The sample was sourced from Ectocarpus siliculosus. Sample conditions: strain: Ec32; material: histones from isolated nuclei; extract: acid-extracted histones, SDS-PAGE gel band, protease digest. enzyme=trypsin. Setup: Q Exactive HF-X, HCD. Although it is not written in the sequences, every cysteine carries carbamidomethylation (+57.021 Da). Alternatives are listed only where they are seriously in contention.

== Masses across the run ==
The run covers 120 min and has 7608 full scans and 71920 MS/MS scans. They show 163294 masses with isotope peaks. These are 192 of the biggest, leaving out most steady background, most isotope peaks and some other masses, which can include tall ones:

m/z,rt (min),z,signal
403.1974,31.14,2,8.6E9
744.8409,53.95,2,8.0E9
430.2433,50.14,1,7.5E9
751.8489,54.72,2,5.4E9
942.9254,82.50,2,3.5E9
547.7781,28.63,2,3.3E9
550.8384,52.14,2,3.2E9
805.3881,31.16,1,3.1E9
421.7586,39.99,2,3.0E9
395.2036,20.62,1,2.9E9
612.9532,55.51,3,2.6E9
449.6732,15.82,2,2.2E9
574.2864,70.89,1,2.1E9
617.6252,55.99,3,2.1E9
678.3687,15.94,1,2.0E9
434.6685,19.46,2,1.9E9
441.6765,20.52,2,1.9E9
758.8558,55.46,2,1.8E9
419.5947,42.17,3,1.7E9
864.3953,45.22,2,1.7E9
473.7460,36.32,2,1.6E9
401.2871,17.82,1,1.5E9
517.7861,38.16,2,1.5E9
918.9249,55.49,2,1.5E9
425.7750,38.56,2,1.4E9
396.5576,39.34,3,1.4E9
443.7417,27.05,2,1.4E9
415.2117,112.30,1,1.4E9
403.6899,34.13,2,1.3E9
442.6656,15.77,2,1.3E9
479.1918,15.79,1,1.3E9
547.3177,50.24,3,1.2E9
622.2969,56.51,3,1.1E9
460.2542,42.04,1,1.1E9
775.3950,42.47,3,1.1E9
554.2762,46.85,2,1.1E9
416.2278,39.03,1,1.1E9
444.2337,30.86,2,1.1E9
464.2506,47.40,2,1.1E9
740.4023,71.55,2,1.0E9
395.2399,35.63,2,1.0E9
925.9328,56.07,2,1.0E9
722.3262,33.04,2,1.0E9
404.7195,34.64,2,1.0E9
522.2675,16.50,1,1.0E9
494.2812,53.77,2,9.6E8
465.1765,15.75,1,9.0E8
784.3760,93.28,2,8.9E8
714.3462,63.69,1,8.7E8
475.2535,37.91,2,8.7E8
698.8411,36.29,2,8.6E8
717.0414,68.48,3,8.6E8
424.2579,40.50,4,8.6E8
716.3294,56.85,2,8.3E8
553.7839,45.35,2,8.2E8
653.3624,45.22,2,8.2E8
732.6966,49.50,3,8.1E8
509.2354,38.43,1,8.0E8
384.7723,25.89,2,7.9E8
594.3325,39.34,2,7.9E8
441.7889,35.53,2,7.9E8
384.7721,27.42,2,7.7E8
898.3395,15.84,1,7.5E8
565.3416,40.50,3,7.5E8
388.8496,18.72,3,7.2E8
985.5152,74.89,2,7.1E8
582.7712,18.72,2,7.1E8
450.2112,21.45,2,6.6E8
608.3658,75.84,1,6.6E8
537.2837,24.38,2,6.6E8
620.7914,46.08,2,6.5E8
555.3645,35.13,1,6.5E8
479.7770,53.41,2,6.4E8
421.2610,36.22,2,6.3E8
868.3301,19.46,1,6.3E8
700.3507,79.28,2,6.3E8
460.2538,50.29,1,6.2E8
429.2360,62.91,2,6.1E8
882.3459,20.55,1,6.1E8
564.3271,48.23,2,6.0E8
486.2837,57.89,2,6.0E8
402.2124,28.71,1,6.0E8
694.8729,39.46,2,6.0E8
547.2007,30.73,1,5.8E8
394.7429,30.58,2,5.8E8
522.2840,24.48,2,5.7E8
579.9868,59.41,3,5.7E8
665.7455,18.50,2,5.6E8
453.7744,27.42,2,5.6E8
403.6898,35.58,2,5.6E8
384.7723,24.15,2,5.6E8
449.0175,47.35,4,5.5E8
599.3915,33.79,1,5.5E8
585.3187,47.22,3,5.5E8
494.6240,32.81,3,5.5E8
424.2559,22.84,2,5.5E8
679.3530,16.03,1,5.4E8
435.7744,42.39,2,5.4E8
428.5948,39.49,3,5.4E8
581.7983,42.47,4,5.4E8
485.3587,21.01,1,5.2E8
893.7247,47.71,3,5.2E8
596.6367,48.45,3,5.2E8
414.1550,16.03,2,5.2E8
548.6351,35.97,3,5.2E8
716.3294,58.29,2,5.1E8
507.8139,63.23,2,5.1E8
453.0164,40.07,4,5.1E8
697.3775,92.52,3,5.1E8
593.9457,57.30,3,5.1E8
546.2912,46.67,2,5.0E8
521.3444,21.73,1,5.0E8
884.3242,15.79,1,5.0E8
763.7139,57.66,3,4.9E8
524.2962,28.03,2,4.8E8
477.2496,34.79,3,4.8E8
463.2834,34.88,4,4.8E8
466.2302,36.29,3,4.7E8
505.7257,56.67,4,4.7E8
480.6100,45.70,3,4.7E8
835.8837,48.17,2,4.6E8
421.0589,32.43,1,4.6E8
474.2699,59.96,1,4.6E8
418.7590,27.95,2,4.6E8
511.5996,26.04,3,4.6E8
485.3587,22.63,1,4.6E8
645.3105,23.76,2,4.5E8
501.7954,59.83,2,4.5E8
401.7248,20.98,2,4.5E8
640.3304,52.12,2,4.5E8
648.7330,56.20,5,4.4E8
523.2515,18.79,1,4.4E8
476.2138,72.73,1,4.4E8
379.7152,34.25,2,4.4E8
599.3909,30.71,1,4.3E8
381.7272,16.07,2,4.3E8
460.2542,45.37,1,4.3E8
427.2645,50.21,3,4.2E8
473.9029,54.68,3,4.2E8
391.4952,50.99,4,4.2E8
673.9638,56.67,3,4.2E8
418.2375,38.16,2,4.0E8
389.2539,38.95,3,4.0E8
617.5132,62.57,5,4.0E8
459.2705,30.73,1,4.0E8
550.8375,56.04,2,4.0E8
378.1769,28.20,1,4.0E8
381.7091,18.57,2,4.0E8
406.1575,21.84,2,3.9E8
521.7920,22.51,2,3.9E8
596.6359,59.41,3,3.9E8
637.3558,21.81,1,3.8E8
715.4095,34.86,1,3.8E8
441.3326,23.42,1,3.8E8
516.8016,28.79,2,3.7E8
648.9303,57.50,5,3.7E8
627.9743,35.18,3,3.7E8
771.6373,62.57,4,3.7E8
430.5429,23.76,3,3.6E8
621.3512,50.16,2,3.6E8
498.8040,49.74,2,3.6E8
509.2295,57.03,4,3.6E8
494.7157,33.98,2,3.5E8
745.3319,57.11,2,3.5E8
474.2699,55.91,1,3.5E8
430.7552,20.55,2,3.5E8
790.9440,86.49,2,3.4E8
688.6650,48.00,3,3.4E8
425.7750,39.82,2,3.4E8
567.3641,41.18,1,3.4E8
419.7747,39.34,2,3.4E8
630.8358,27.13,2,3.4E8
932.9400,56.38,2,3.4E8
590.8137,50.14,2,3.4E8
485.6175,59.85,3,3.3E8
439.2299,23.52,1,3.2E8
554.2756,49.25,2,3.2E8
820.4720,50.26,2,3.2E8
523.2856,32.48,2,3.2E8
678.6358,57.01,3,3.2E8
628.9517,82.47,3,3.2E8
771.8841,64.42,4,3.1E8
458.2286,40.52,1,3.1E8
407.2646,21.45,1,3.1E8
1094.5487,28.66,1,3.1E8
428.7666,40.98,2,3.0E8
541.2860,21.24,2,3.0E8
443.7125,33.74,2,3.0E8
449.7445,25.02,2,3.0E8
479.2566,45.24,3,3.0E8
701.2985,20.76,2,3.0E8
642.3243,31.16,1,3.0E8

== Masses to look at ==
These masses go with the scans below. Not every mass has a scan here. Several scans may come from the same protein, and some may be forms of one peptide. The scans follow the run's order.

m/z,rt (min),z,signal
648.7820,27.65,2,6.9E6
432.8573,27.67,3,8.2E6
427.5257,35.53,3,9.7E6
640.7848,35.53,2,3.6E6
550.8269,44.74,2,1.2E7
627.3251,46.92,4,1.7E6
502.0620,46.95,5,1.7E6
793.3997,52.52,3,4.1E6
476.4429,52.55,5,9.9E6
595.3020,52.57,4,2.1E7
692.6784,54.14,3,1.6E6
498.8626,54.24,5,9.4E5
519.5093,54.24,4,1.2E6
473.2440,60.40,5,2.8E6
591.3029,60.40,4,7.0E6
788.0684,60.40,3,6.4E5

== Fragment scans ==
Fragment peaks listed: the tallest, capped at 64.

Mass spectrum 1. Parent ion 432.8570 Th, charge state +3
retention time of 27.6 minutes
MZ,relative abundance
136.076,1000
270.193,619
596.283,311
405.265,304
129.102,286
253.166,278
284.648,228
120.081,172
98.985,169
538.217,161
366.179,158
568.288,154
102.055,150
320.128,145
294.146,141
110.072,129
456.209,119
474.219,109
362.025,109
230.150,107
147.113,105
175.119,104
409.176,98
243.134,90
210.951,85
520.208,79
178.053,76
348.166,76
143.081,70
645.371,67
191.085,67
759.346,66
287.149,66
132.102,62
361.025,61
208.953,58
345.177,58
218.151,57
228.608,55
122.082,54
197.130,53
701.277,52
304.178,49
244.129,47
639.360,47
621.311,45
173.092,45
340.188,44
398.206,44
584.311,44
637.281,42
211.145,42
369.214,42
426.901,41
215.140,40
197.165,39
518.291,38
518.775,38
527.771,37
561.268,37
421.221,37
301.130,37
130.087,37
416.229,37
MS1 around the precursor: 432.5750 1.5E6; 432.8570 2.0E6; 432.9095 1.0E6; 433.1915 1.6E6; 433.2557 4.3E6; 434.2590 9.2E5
Fragment annotation:
102.055	imm(E)
120.081	imm(F)
129.102	y1-H2O
130.087	y1-NH3
136.076	imm(Y)
147.113	y1
230.150	y2-CH4SO
287.149	b2-NH3
294.146	y2
304.178	b2
345.177	y3-CH4SO
409.176	y3
474.219	y4-CH4SO
520.208	y4-H2O
538.217	y4
568.288	a4
596.283	b4
637.281	y5-CH4SO
701.277	y5
759.346	b5
Top hit: FREYYEDM[Oxidation]K
P(correct): 0.99
Runners-up: none close

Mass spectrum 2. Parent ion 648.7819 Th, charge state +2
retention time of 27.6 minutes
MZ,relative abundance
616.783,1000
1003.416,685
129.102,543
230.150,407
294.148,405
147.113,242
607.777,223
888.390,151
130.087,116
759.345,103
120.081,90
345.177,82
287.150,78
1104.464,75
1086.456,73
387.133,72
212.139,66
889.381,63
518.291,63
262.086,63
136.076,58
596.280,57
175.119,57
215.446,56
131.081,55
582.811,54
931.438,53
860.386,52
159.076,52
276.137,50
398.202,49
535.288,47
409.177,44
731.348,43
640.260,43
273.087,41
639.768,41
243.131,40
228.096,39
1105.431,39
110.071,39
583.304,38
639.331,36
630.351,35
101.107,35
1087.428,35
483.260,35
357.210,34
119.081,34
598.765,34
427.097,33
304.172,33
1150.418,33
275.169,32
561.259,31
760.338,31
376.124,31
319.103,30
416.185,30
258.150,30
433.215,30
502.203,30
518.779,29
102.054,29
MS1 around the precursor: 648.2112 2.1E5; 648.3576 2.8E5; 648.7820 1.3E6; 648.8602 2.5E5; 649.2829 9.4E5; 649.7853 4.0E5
Same neutral mass as scan 1, at another charge and at about the same time. Recurring here: scan 1's b2, b4, b5, y1, y2 and y3.
Fragment annotation:
101.107	imm(K)
102.054	imm(E)
120.081	imm(F)
129.102	y1-H2O
130.087	y1-NH3
136.076	imm(Y)
147.113	y1
230.150	y2-CH4SO
276.137	y2-H2O
287.150	b2-NH3
294.148	y2
304.172	b2
345.177	y3-CH4SO
409.177	y3
433.215	b3
502.203	b7++
596.280	b4
616.783	parent-CH4SO++
639.768	parent-H2O++
640.260	parent-NH3++
731.348	a5
759.345	b5
888.390	b6
1003.416	b7
1086.456	b8-CH4SO
Top hit: FREYYEDM[Oxidation]K
P(correct): 0.99
Runners-up: none close

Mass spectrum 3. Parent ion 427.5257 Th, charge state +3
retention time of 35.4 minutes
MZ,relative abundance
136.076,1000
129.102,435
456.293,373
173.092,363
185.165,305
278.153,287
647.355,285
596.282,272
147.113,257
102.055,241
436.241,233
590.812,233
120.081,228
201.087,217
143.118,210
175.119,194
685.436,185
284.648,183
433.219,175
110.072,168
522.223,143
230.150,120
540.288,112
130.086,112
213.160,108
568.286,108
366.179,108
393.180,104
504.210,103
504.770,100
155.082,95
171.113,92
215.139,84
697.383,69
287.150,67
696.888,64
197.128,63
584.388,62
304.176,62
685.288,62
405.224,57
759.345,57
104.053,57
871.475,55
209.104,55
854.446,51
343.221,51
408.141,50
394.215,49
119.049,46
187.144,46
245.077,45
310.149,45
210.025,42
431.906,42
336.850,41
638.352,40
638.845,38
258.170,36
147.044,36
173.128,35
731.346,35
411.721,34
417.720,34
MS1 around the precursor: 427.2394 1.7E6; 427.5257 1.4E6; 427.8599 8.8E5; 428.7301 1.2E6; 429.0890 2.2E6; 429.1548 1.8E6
Against scan 1, this peptide measures about 15.99 Da lighter. The peaks in common include that scan's b2, b4, b5 and y1. Shifted by that mass: that scan's y2 to 278.153, y3 to 393.180, y4 to 522.223, y5 to 685.288.
Fragment annotation:
102.055	imm(E)
104.053	imm(M)
120.081	imm(F)
129.102	y1-H2O
130.086	y1-NH3
136.076	imm(Y)
147.113	y1
278.153	y2
287.150	b2-NH3
304.176	b2
393.180	y3
405.224	a3
408.141	YED internal
433.219	b3
504.210	y4-H2O
522.223	y4
568.286	a4
596.282	b4
685.288	y5
731.346	a5
759.345	b5
Top hit: FREYYEDMK
P(correct): 0.99
Runners-up: none close

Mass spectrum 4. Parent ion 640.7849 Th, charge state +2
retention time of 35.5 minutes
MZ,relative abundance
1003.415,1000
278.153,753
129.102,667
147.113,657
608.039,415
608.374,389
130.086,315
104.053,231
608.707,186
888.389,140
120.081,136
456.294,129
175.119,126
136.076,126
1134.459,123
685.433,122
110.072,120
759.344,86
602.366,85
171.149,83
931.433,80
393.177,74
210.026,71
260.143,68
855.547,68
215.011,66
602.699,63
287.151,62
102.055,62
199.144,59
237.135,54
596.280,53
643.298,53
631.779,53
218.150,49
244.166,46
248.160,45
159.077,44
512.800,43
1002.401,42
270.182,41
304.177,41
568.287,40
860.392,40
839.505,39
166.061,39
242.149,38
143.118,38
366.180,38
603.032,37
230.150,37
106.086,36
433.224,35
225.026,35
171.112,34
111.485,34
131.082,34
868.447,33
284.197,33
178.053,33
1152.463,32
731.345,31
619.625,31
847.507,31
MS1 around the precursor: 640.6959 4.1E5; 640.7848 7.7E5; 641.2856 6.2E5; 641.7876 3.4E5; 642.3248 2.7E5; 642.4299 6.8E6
The same neutral mass as scan 3, at another charge and at about the same time. Shared peaks include scan 3's b2, b3, b4, b5, y1, y2 and y3.
Fragment annotation:
102.055	imm(E)
104.053	imm(M)
120.081	imm(F)
129.102	y1-H2O
130.086	y1-NH3
136.076	imm(Y)
147.113	y1
260.143	y2-H2O
278.153	y2
287.151	b2-NH3
304.177	b2
393.177	y3
433.224	b3
568.287	a4
596.280	b4
631.779	parent-H2O++
759.344	b5
860.392	a6
888.389	b6
1003.415	b7
1134.459	b8
Top hit: FREYYEDMK
P(correct): 0.99
Runners-up: none close

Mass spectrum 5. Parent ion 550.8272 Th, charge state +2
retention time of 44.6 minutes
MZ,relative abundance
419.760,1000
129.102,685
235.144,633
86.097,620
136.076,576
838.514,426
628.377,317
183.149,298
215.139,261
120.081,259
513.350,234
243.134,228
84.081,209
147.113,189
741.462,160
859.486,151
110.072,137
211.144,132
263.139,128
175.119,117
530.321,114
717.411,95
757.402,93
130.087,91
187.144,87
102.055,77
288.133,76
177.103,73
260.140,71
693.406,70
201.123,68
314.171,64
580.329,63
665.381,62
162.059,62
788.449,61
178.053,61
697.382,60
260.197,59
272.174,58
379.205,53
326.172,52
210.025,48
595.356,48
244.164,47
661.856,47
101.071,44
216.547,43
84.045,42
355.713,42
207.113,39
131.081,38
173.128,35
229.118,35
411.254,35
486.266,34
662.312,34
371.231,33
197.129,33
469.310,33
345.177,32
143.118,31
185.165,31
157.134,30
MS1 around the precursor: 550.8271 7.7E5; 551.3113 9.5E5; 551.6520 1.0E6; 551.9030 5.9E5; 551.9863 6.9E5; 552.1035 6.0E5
Fragment annotation:
84.081	imm(K-NH3)
86.097	imm(L/I)
129.102	y1-H2O
130.087	y1-NH3
136.076	imm(Y)
147.113	y1
183.149	PL-CO internal
197.129	VP internal
201.123	LD-CO internal
211.144	PL internal
229.118	LD internal
235.144	a2
244.164	y2
263.139	b2
326.172	PLD internal
371.231	y6++
419.760	y7++
513.350	y4
595.356	PLDLR internal
628.377	y5
741.462	y6
838.514	y7
Top hit: YVPLDLRPK
P(correct): 0.99
Runners-up: none close

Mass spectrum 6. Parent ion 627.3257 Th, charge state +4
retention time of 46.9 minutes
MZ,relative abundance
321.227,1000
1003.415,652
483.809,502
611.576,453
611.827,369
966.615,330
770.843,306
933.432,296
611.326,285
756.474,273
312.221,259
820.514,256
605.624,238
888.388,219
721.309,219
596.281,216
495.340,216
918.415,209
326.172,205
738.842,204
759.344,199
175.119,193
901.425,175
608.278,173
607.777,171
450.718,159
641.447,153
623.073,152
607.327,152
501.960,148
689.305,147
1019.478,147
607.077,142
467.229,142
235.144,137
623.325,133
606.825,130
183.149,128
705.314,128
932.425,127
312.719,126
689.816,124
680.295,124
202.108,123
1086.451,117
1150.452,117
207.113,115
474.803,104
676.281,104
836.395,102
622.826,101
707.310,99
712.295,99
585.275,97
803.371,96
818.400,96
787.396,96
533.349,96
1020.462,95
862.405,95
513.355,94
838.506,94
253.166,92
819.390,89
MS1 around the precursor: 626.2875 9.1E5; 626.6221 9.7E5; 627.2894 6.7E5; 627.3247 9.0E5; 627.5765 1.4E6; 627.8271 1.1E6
Compared with scan 2, the neutral mass is about 1209.72 Da heavier. Recurring here: that scan's b4, b5, b6 and b7.
Fragment annotation:
321.227	y5++
326.172	PLD internal
474.803	y8-H2O++
483.809	y8++
495.340	LRPK internal
501.960	y12+++
596.281	b4
611.326	parent-CH4SO++++
611.576	parent-CH4SO++++ isotope
611.827	parent-CH4SO++++ 2nd isotope
622.826	parent-H2O++++
623.073	parent-NH3++++
623.325	parent-NH3++++ isotope
641.447	y5
721.309	b10++
756.474	y6
759.344	b5
770.843	b11++
787.396	b18+++
888.388	b6
933.432	b14++
966.615	y8
1003.415	b7
1086.451	b8-CH4SO
1150.452	b8
Top hit: FREYYEDM[Oxidation]KYVPLDLRPKK
P(correct): 0.99
Runners-up: none close

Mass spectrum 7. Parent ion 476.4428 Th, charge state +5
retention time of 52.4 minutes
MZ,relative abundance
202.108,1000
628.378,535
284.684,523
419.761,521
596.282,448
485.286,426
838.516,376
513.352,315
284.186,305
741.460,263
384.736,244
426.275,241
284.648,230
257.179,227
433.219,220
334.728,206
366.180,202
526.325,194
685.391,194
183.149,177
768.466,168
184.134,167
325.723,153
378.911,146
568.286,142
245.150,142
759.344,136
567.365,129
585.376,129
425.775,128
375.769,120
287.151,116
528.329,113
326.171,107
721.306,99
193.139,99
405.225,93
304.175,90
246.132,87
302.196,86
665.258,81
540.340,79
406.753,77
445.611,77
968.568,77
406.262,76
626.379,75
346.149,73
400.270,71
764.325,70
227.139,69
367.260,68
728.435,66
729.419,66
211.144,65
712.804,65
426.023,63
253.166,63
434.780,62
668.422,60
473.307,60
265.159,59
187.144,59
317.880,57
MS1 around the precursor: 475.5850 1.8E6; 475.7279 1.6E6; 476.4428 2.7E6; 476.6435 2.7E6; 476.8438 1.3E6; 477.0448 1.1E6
Against scan 6, the neutral mass is about 128.10 Da lighter. Shared peaks include that scan's b4, b5 and b10++. Moved by the same mass, divided by the ion's charge: that scan's y5 to 513.352 (y4 here), y5++ to 257.179 (y4++ here), y6 to 628.378 (y5 here), y8 to 838.516 (y7 here), y8++ to 419.761 (y7++ here).
Fragment annotation:
227.139	y2-NH3
257.179	y4++
287.151	b2-NH3
304.175	b2
326.171	PLD internal
400.270	y3
405.225	a3
419.761	y7++
433.219	b3
513.352	y4
568.286	a4
596.282	b4
628.378	y5
712.804	b10-NH3++
721.306	b10++
741.460	y6
759.344	b5
838.516	y7
Top hit: FREYYEDM[Oxidation]KYVPLDLRPK
P(correct): 0.99
Runners-up: none close

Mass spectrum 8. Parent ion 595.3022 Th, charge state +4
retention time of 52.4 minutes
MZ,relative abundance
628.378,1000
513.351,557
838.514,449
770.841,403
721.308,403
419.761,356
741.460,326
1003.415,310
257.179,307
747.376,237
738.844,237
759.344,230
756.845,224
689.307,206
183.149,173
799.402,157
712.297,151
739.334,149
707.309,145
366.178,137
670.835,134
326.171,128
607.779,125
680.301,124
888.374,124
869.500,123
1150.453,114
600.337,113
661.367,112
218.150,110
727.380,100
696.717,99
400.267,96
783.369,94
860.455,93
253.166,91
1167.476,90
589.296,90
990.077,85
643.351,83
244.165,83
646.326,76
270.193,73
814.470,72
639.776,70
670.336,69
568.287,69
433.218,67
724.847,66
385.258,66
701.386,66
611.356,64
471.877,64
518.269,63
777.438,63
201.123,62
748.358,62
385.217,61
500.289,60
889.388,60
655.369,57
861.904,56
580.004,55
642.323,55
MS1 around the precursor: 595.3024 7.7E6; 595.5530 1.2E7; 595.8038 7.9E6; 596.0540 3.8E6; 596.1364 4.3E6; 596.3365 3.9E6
Same neutral mass as scan 7, at another charge and at about the same time. Shared peaks include that scan's b10++, y3, y4, y4++, y5, y6, y7 and y7++.
Fragment annotation:
244.165	y2
257.179	y4++
326.171	PLD internal
385.217	DLR internal
400.267	y3
419.761	y7++
433.218	b3
513.351	y4
611.356	y5-NH3
628.378	y5
639.776	b9++
712.297	b10-H2O++
721.308	b10++
741.460	y6
759.344	b5
770.841	b11++
838.514	y7
1003.415	b7
1150.453	b8
Top hit: FREYYEDM[Oxidation]KYVPLDLRPK
P(correct): 0.99
Runners-up: none close
Another precursor seems to contribute: LRYVEVKHGRIAMLAIAGHLTQQNTR, 5+, precursor 595.94. Ions: b2 270.193, y4 518.269, y5 646.326, b5 661.367, y6 747.376, y7 860.455

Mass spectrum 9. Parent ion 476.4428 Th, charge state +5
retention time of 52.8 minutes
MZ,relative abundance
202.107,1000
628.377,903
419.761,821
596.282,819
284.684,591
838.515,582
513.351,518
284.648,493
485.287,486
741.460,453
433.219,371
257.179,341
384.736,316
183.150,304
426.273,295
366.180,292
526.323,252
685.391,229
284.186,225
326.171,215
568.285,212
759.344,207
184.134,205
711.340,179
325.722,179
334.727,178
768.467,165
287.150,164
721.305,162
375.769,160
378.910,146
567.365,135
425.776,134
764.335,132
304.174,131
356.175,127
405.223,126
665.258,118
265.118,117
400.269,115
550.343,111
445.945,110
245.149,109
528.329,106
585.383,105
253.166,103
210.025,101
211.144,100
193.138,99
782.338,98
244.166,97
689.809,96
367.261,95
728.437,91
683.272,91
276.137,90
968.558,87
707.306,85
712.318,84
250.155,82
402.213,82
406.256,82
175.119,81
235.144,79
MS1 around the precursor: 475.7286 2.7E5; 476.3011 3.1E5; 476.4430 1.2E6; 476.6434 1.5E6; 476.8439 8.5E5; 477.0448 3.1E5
Same precursor as scan 7 and at about the same time. The peaks in common include scan 7's b10++, y3, y4, y4++, y5, y6, y7 and y7++.
Fragment annotation:
244.166	y2
257.179	y4++
287.150	b2-NH3
304.174	b2
326.171	PLD internal
400.269	y3
405.223	a3
419.761	y7++
433.219	b3
513.351	y4
568.285	a4
596.282	b4
628.377	y5
721.305	b10++
741.460	y6
759.344	b5
838.515	y7
Top hit: FREYYEDM[Oxidation]KYVPLDLRPK
P(correct): 0.99
Runners-up: none close

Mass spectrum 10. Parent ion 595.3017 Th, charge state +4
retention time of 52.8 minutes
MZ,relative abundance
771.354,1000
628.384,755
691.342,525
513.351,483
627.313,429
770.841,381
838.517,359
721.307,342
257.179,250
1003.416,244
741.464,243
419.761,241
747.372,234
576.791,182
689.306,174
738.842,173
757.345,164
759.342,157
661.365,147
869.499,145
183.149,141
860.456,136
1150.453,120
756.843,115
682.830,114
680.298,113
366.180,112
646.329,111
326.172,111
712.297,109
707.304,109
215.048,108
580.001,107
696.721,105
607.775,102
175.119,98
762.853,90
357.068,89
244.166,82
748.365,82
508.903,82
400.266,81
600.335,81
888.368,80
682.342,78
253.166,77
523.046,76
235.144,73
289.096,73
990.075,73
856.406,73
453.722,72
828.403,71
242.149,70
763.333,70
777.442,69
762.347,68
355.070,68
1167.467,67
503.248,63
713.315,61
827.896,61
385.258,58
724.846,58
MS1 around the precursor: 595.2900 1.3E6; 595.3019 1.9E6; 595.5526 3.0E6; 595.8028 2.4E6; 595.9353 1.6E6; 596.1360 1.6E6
The same neutral mass as scan 7, in a different charge state and at about the same time. Shared peaks include scan 7's b10++, y3, y4, y4++, y5, y6, y7 and y7++.
Fragment annotation:
244.166	y2
257.179	y4++
326.172	PLD internal
400.266	y3
419.761	y7++
513.351	y4
628.384	y5
712.297	b10-H2O++
721.307	b10++
741.464	y6
759.342	b5
770.841	b11++
838.517	y7
1003.416	b7
1150.453	b8
Top hit: FREYYEDM[Oxidation]KYVPLDLRPK
P(correct): 0.99
Runners-up: none close
Another precursor seems to contribute: LRYVEVKHGRIAMLAIAGHLTQQNTR, 5+, precursor 595.94. Ions: y1 175.119, y5 646.329, b5 661.365, y6 747.372, y7 860.456

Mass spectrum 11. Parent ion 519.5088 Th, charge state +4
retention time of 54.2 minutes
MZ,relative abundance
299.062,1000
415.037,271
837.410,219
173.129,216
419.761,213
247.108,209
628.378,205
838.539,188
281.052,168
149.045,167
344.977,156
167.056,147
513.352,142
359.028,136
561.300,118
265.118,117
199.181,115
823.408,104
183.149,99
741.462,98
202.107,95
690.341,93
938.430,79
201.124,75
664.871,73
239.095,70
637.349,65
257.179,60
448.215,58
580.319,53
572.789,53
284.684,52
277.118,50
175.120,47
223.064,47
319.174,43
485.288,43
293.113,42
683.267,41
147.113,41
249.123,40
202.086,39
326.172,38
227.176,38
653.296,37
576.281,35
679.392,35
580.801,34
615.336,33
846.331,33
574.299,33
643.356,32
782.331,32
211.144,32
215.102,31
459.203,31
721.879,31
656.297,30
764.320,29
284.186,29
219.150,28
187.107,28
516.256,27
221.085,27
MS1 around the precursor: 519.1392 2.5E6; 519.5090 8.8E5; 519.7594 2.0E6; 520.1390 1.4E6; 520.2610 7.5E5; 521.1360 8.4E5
Relative to scan 7, the neutral mass is about 303.17 Da lighter. Recurring here: scan 7's y4, y4++, y5, y6 and y7++. Moved by the same mass: scan 7's b4 to 293.113 (b2 here).
Fragment annotation:
147.113	y1
257.179	y4++
265.118	a2
293.113	b2
419.761	y7++
513.352	y4
628.378	y5
679.392	y11-H2O++
741.462	y6
Top hit: EYYEDM[Oxidation]KYVPLDLRPK
P(correct): 0.90
Runners-up: none close

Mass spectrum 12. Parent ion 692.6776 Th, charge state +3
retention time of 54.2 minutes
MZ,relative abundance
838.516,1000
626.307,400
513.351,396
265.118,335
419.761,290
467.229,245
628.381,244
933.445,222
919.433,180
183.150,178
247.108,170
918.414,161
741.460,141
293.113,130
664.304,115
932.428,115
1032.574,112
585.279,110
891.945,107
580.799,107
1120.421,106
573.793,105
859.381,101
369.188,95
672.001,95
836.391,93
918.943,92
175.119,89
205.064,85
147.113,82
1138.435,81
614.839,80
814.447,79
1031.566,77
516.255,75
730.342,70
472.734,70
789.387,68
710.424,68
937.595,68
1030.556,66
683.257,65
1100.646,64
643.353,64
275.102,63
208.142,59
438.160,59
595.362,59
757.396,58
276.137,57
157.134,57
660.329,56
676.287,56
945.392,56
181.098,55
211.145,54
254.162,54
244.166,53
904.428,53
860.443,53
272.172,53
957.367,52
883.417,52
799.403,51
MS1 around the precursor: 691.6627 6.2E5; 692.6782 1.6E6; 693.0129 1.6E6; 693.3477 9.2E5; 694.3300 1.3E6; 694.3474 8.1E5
Fragment annotation:
147.113	y1
183.150	PL-CO internal
211.145	PL internal
244.166	y2
254.162	RP internal
265.118	a2
275.102	b2-H2O
276.137	M[Oxidation]K internal
293.113	b2
419.761	y7++
438.160	b3-H2O
513.351	y4
628.381	y5
741.460	y6
838.516	y7
891.945	y14++
937.595	y8
957.367	b7-H2O
1100.646	y9
1120.421	b8-H2O
1138.435	b8
Top hit: EYYEDM[Oxidation]KYVPLDLRPK via the M+1 peak
P(correct): 0.99
Runners-up: none close

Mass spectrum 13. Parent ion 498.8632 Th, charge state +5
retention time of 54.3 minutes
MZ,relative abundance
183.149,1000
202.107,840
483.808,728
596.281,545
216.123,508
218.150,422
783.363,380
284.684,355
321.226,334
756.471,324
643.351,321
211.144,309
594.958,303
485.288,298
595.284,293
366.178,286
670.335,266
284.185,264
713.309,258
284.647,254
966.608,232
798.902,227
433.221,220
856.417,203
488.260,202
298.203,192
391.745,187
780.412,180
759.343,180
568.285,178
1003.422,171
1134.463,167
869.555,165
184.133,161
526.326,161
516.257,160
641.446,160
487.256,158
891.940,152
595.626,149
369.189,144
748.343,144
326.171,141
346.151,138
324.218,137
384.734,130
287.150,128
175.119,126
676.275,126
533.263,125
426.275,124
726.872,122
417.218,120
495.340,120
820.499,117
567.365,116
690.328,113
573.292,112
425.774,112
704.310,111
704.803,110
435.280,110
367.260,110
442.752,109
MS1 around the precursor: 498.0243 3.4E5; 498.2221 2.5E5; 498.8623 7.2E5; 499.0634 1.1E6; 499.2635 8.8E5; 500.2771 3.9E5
Compared with scan 6, this peptide measures about 15.99 Da lighter. Recurring here: that scan's b4, b5, b7, y5, y5++, y6, y8 and y8++. Moved by the same mass, divided by the ion's charge: scan 6's b8 to 1134.463, b10++ to 713.309.
Fragment annotation:
287.150	b2-NH3
321.226	y5++
326.171	PLD internal
426.275	y7-H2O++
433.221	b3
435.280	y7++
483.808	y8++
495.340	LRPK internal
568.285	a4
596.281	b4
641.446	y5
704.310	b10-H2O++
704.803	b10-NH3++
713.309	b10++
756.471	y6
759.343	b5
869.555	y7
966.608	y8
1003.422	b7
1134.463	b8
Top hit: FREYYEDMKYVPLDLRPKK
P(correct): 0.99
Runners-up: none close

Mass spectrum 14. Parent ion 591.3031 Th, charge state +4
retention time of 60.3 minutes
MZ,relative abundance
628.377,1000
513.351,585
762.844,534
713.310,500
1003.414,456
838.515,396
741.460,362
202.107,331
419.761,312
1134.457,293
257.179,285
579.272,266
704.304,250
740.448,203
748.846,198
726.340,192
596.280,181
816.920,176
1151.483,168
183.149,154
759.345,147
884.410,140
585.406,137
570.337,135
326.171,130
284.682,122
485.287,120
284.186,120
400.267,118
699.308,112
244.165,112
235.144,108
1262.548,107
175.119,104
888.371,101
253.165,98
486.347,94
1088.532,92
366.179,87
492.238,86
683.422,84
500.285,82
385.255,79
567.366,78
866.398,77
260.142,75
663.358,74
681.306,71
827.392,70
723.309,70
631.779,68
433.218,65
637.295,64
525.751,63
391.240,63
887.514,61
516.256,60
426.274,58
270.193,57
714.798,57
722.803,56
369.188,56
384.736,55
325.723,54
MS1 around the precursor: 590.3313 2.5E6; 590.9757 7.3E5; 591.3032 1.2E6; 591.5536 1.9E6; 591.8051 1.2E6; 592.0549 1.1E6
Relative to scan 7, the neutral mass is about 15.99 Da lighter. Shared peaks include scan 7's b5, y3, y4, y4++, y5, y6, y7 and y7++. Shifted by that mass, divided by the ion's charge: scan 7's b10++ to 713.310.
Fragment annotation:
244.165	y2
257.179	y4++
260.142	MK internal
270.193	LR internal
326.171	PLD internal
400.267	y3
419.761	y7++
433.218	b3
513.351	y4
596.280	b4
628.377	y5
631.779	b9++
704.304	b10-H2O++
713.310	b10++
741.460	y6
759.345	b5
762.844	b11++
838.515	y7
1003.414	b7
1134.457	b8
1262.548	b9
Top hit: FREYYEDMKYVPLDLRPK
P(correct): 0.99
Runners-up: none close

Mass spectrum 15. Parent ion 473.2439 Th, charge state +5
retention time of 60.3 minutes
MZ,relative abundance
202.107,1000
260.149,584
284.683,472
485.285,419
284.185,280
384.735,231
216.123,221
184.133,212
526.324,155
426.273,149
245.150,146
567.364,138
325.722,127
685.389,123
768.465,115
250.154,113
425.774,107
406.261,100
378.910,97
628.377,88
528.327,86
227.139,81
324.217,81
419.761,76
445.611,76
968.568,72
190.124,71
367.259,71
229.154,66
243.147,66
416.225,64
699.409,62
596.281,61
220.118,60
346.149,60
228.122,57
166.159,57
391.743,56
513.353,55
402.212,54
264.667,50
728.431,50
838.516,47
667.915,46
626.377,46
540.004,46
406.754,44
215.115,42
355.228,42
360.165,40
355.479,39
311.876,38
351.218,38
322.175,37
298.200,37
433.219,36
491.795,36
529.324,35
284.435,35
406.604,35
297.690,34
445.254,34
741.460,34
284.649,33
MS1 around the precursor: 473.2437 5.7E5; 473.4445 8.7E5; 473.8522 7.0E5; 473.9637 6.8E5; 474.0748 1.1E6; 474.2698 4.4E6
Same neutral mass as scan 14, in a different charge state and at about the same time. The peaks in common include that scan's b3, b4, y4, y5, y6, y7 and y7++.
Fragment annotation:
227.139	y2-NH3
419.761	y7++
433.219	b3
513.353	y4
596.281	b4
628.377	y5
741.460	y6
838.516	y7
Top hit: FREYYEDMKYVPLDLRPK
P(correct): 0.90
Runners-up: none close

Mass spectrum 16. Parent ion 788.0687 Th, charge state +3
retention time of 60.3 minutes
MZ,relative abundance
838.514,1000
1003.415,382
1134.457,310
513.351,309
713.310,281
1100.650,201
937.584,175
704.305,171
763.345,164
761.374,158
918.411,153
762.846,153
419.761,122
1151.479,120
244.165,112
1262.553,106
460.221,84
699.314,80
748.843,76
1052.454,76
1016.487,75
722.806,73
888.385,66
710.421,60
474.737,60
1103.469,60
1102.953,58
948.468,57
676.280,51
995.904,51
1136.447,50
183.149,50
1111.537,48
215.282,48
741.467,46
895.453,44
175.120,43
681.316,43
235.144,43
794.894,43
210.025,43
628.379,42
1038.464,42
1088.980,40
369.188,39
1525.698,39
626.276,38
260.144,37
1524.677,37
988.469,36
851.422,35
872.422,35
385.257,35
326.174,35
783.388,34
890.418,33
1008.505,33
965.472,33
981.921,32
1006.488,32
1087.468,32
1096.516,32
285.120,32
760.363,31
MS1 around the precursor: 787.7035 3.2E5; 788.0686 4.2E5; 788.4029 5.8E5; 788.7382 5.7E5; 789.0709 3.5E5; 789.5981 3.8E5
Same neutral mass as scan 14, in a different charge state and at about the same time. Recurring here: scan 14's b10++, b11++, y2, y4, y5, y6, y7 and y7++.
Fragment annotation:
244.165	y2
260.144	MK internal
326.174	PLD internal
419.761	y7++
513.351	y4
628.379	y5
704.305	b10-H2O++
713.310	b10++
741.467	y6
762.846	b11++
763.345	b11++ isotope
838.514	y7
888.385	b6
937.584	y8
1003.415	b7
1100.650	y9
1134.457	b8
1262.553	b9
1524.677	b11
Top hit: FREYYEDMKYVPLDLRPK
P(correct): 0.99
Runners-up: none close

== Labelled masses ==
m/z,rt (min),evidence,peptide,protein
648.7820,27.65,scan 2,FREYYEDM[Oxidation]K,"Ribosomal protein L35, isoform CRA_b (D8LJI2)"
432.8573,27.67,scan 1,FREYYEDM[Oxidation]K,"Ribosomal protein L35, isoform CRA_b (D8LJI2)"
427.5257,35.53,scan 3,FREYYEDMK,"Ribosomal protein L35, isoform CRA_b (D8LJI2)"
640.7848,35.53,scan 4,FREYYEDMK,"Ribosomal protein L35, isoform CRA_b (D8LJI2)"
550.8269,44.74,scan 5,YVPLDLRPK,"Ribosomal protein L35, isoform CRA_b (D8LJI2)"
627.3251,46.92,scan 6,FREYYEDM[Oxidation]KYVPLDLRPKK,"Ribosomal protein L35, isoform CRA_b (D8LJI2)"
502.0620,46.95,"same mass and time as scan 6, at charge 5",FREYYEDM[Oxidation]KYVPLDLRPKK,"Ribosomal protein L35, isoform CRA_b (D8LJI2)"
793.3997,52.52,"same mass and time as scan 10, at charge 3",FREYYEDM[Oxidation]KYVPLDLRPK,"Ribosomal protein L35, isoform CRA_b (D8LJI2)"
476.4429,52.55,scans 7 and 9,FREYYEDM[Oxidation]KYVPLDLRPK,"Ribosomal protein L35, isoform CRA_b (D8LJI2)"
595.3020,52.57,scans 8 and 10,FREYYEDM[Oxidation]KYVPLDLRPK,"Ribosomal protein L35, isoform CRA_b (D8LJI2)"
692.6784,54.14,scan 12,EYYEDM[Oxidation]KYVPLDLRPK via the M+1 peak,"Ribosomal protein L35, isoform CRA_b (D8LJI2)"
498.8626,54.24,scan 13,FREYYEDMKYVPLDLRPKK,"Ribosomal protein L35, isoform CRA_b (D8LJI2)"
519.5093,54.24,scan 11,EYYEDM[Oxidation]KYVPLDLRPK,"Ribosomal protein L35, isoform CRA_b (D8LJI2)"
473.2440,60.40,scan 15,FREYYEDMKYVPLDLRPK,"Ribosomal protein L35, isoform CRA_b (D8LJI2)"
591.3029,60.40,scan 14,FREYYEDMKYVPLDLRPK,"Ribosomal protein L35, isoform CRA_b (D8LJI2)"
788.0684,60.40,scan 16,FREYYEDMKYVPLDLRPK,"Ribosomal protein L35, isoform CRA_b (D8LJI2)"

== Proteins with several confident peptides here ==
- Scans 1, 2, 3, 4, 5, 6, 7, 8, 9, 10, 11, 12, 13, 14, 15 and 16: 5 peptides of Ribosomal protein L35, isoform CRA_b (Esi_0026_0025, D8LJI2). These scans cover residues 69-87 of its 123 residues.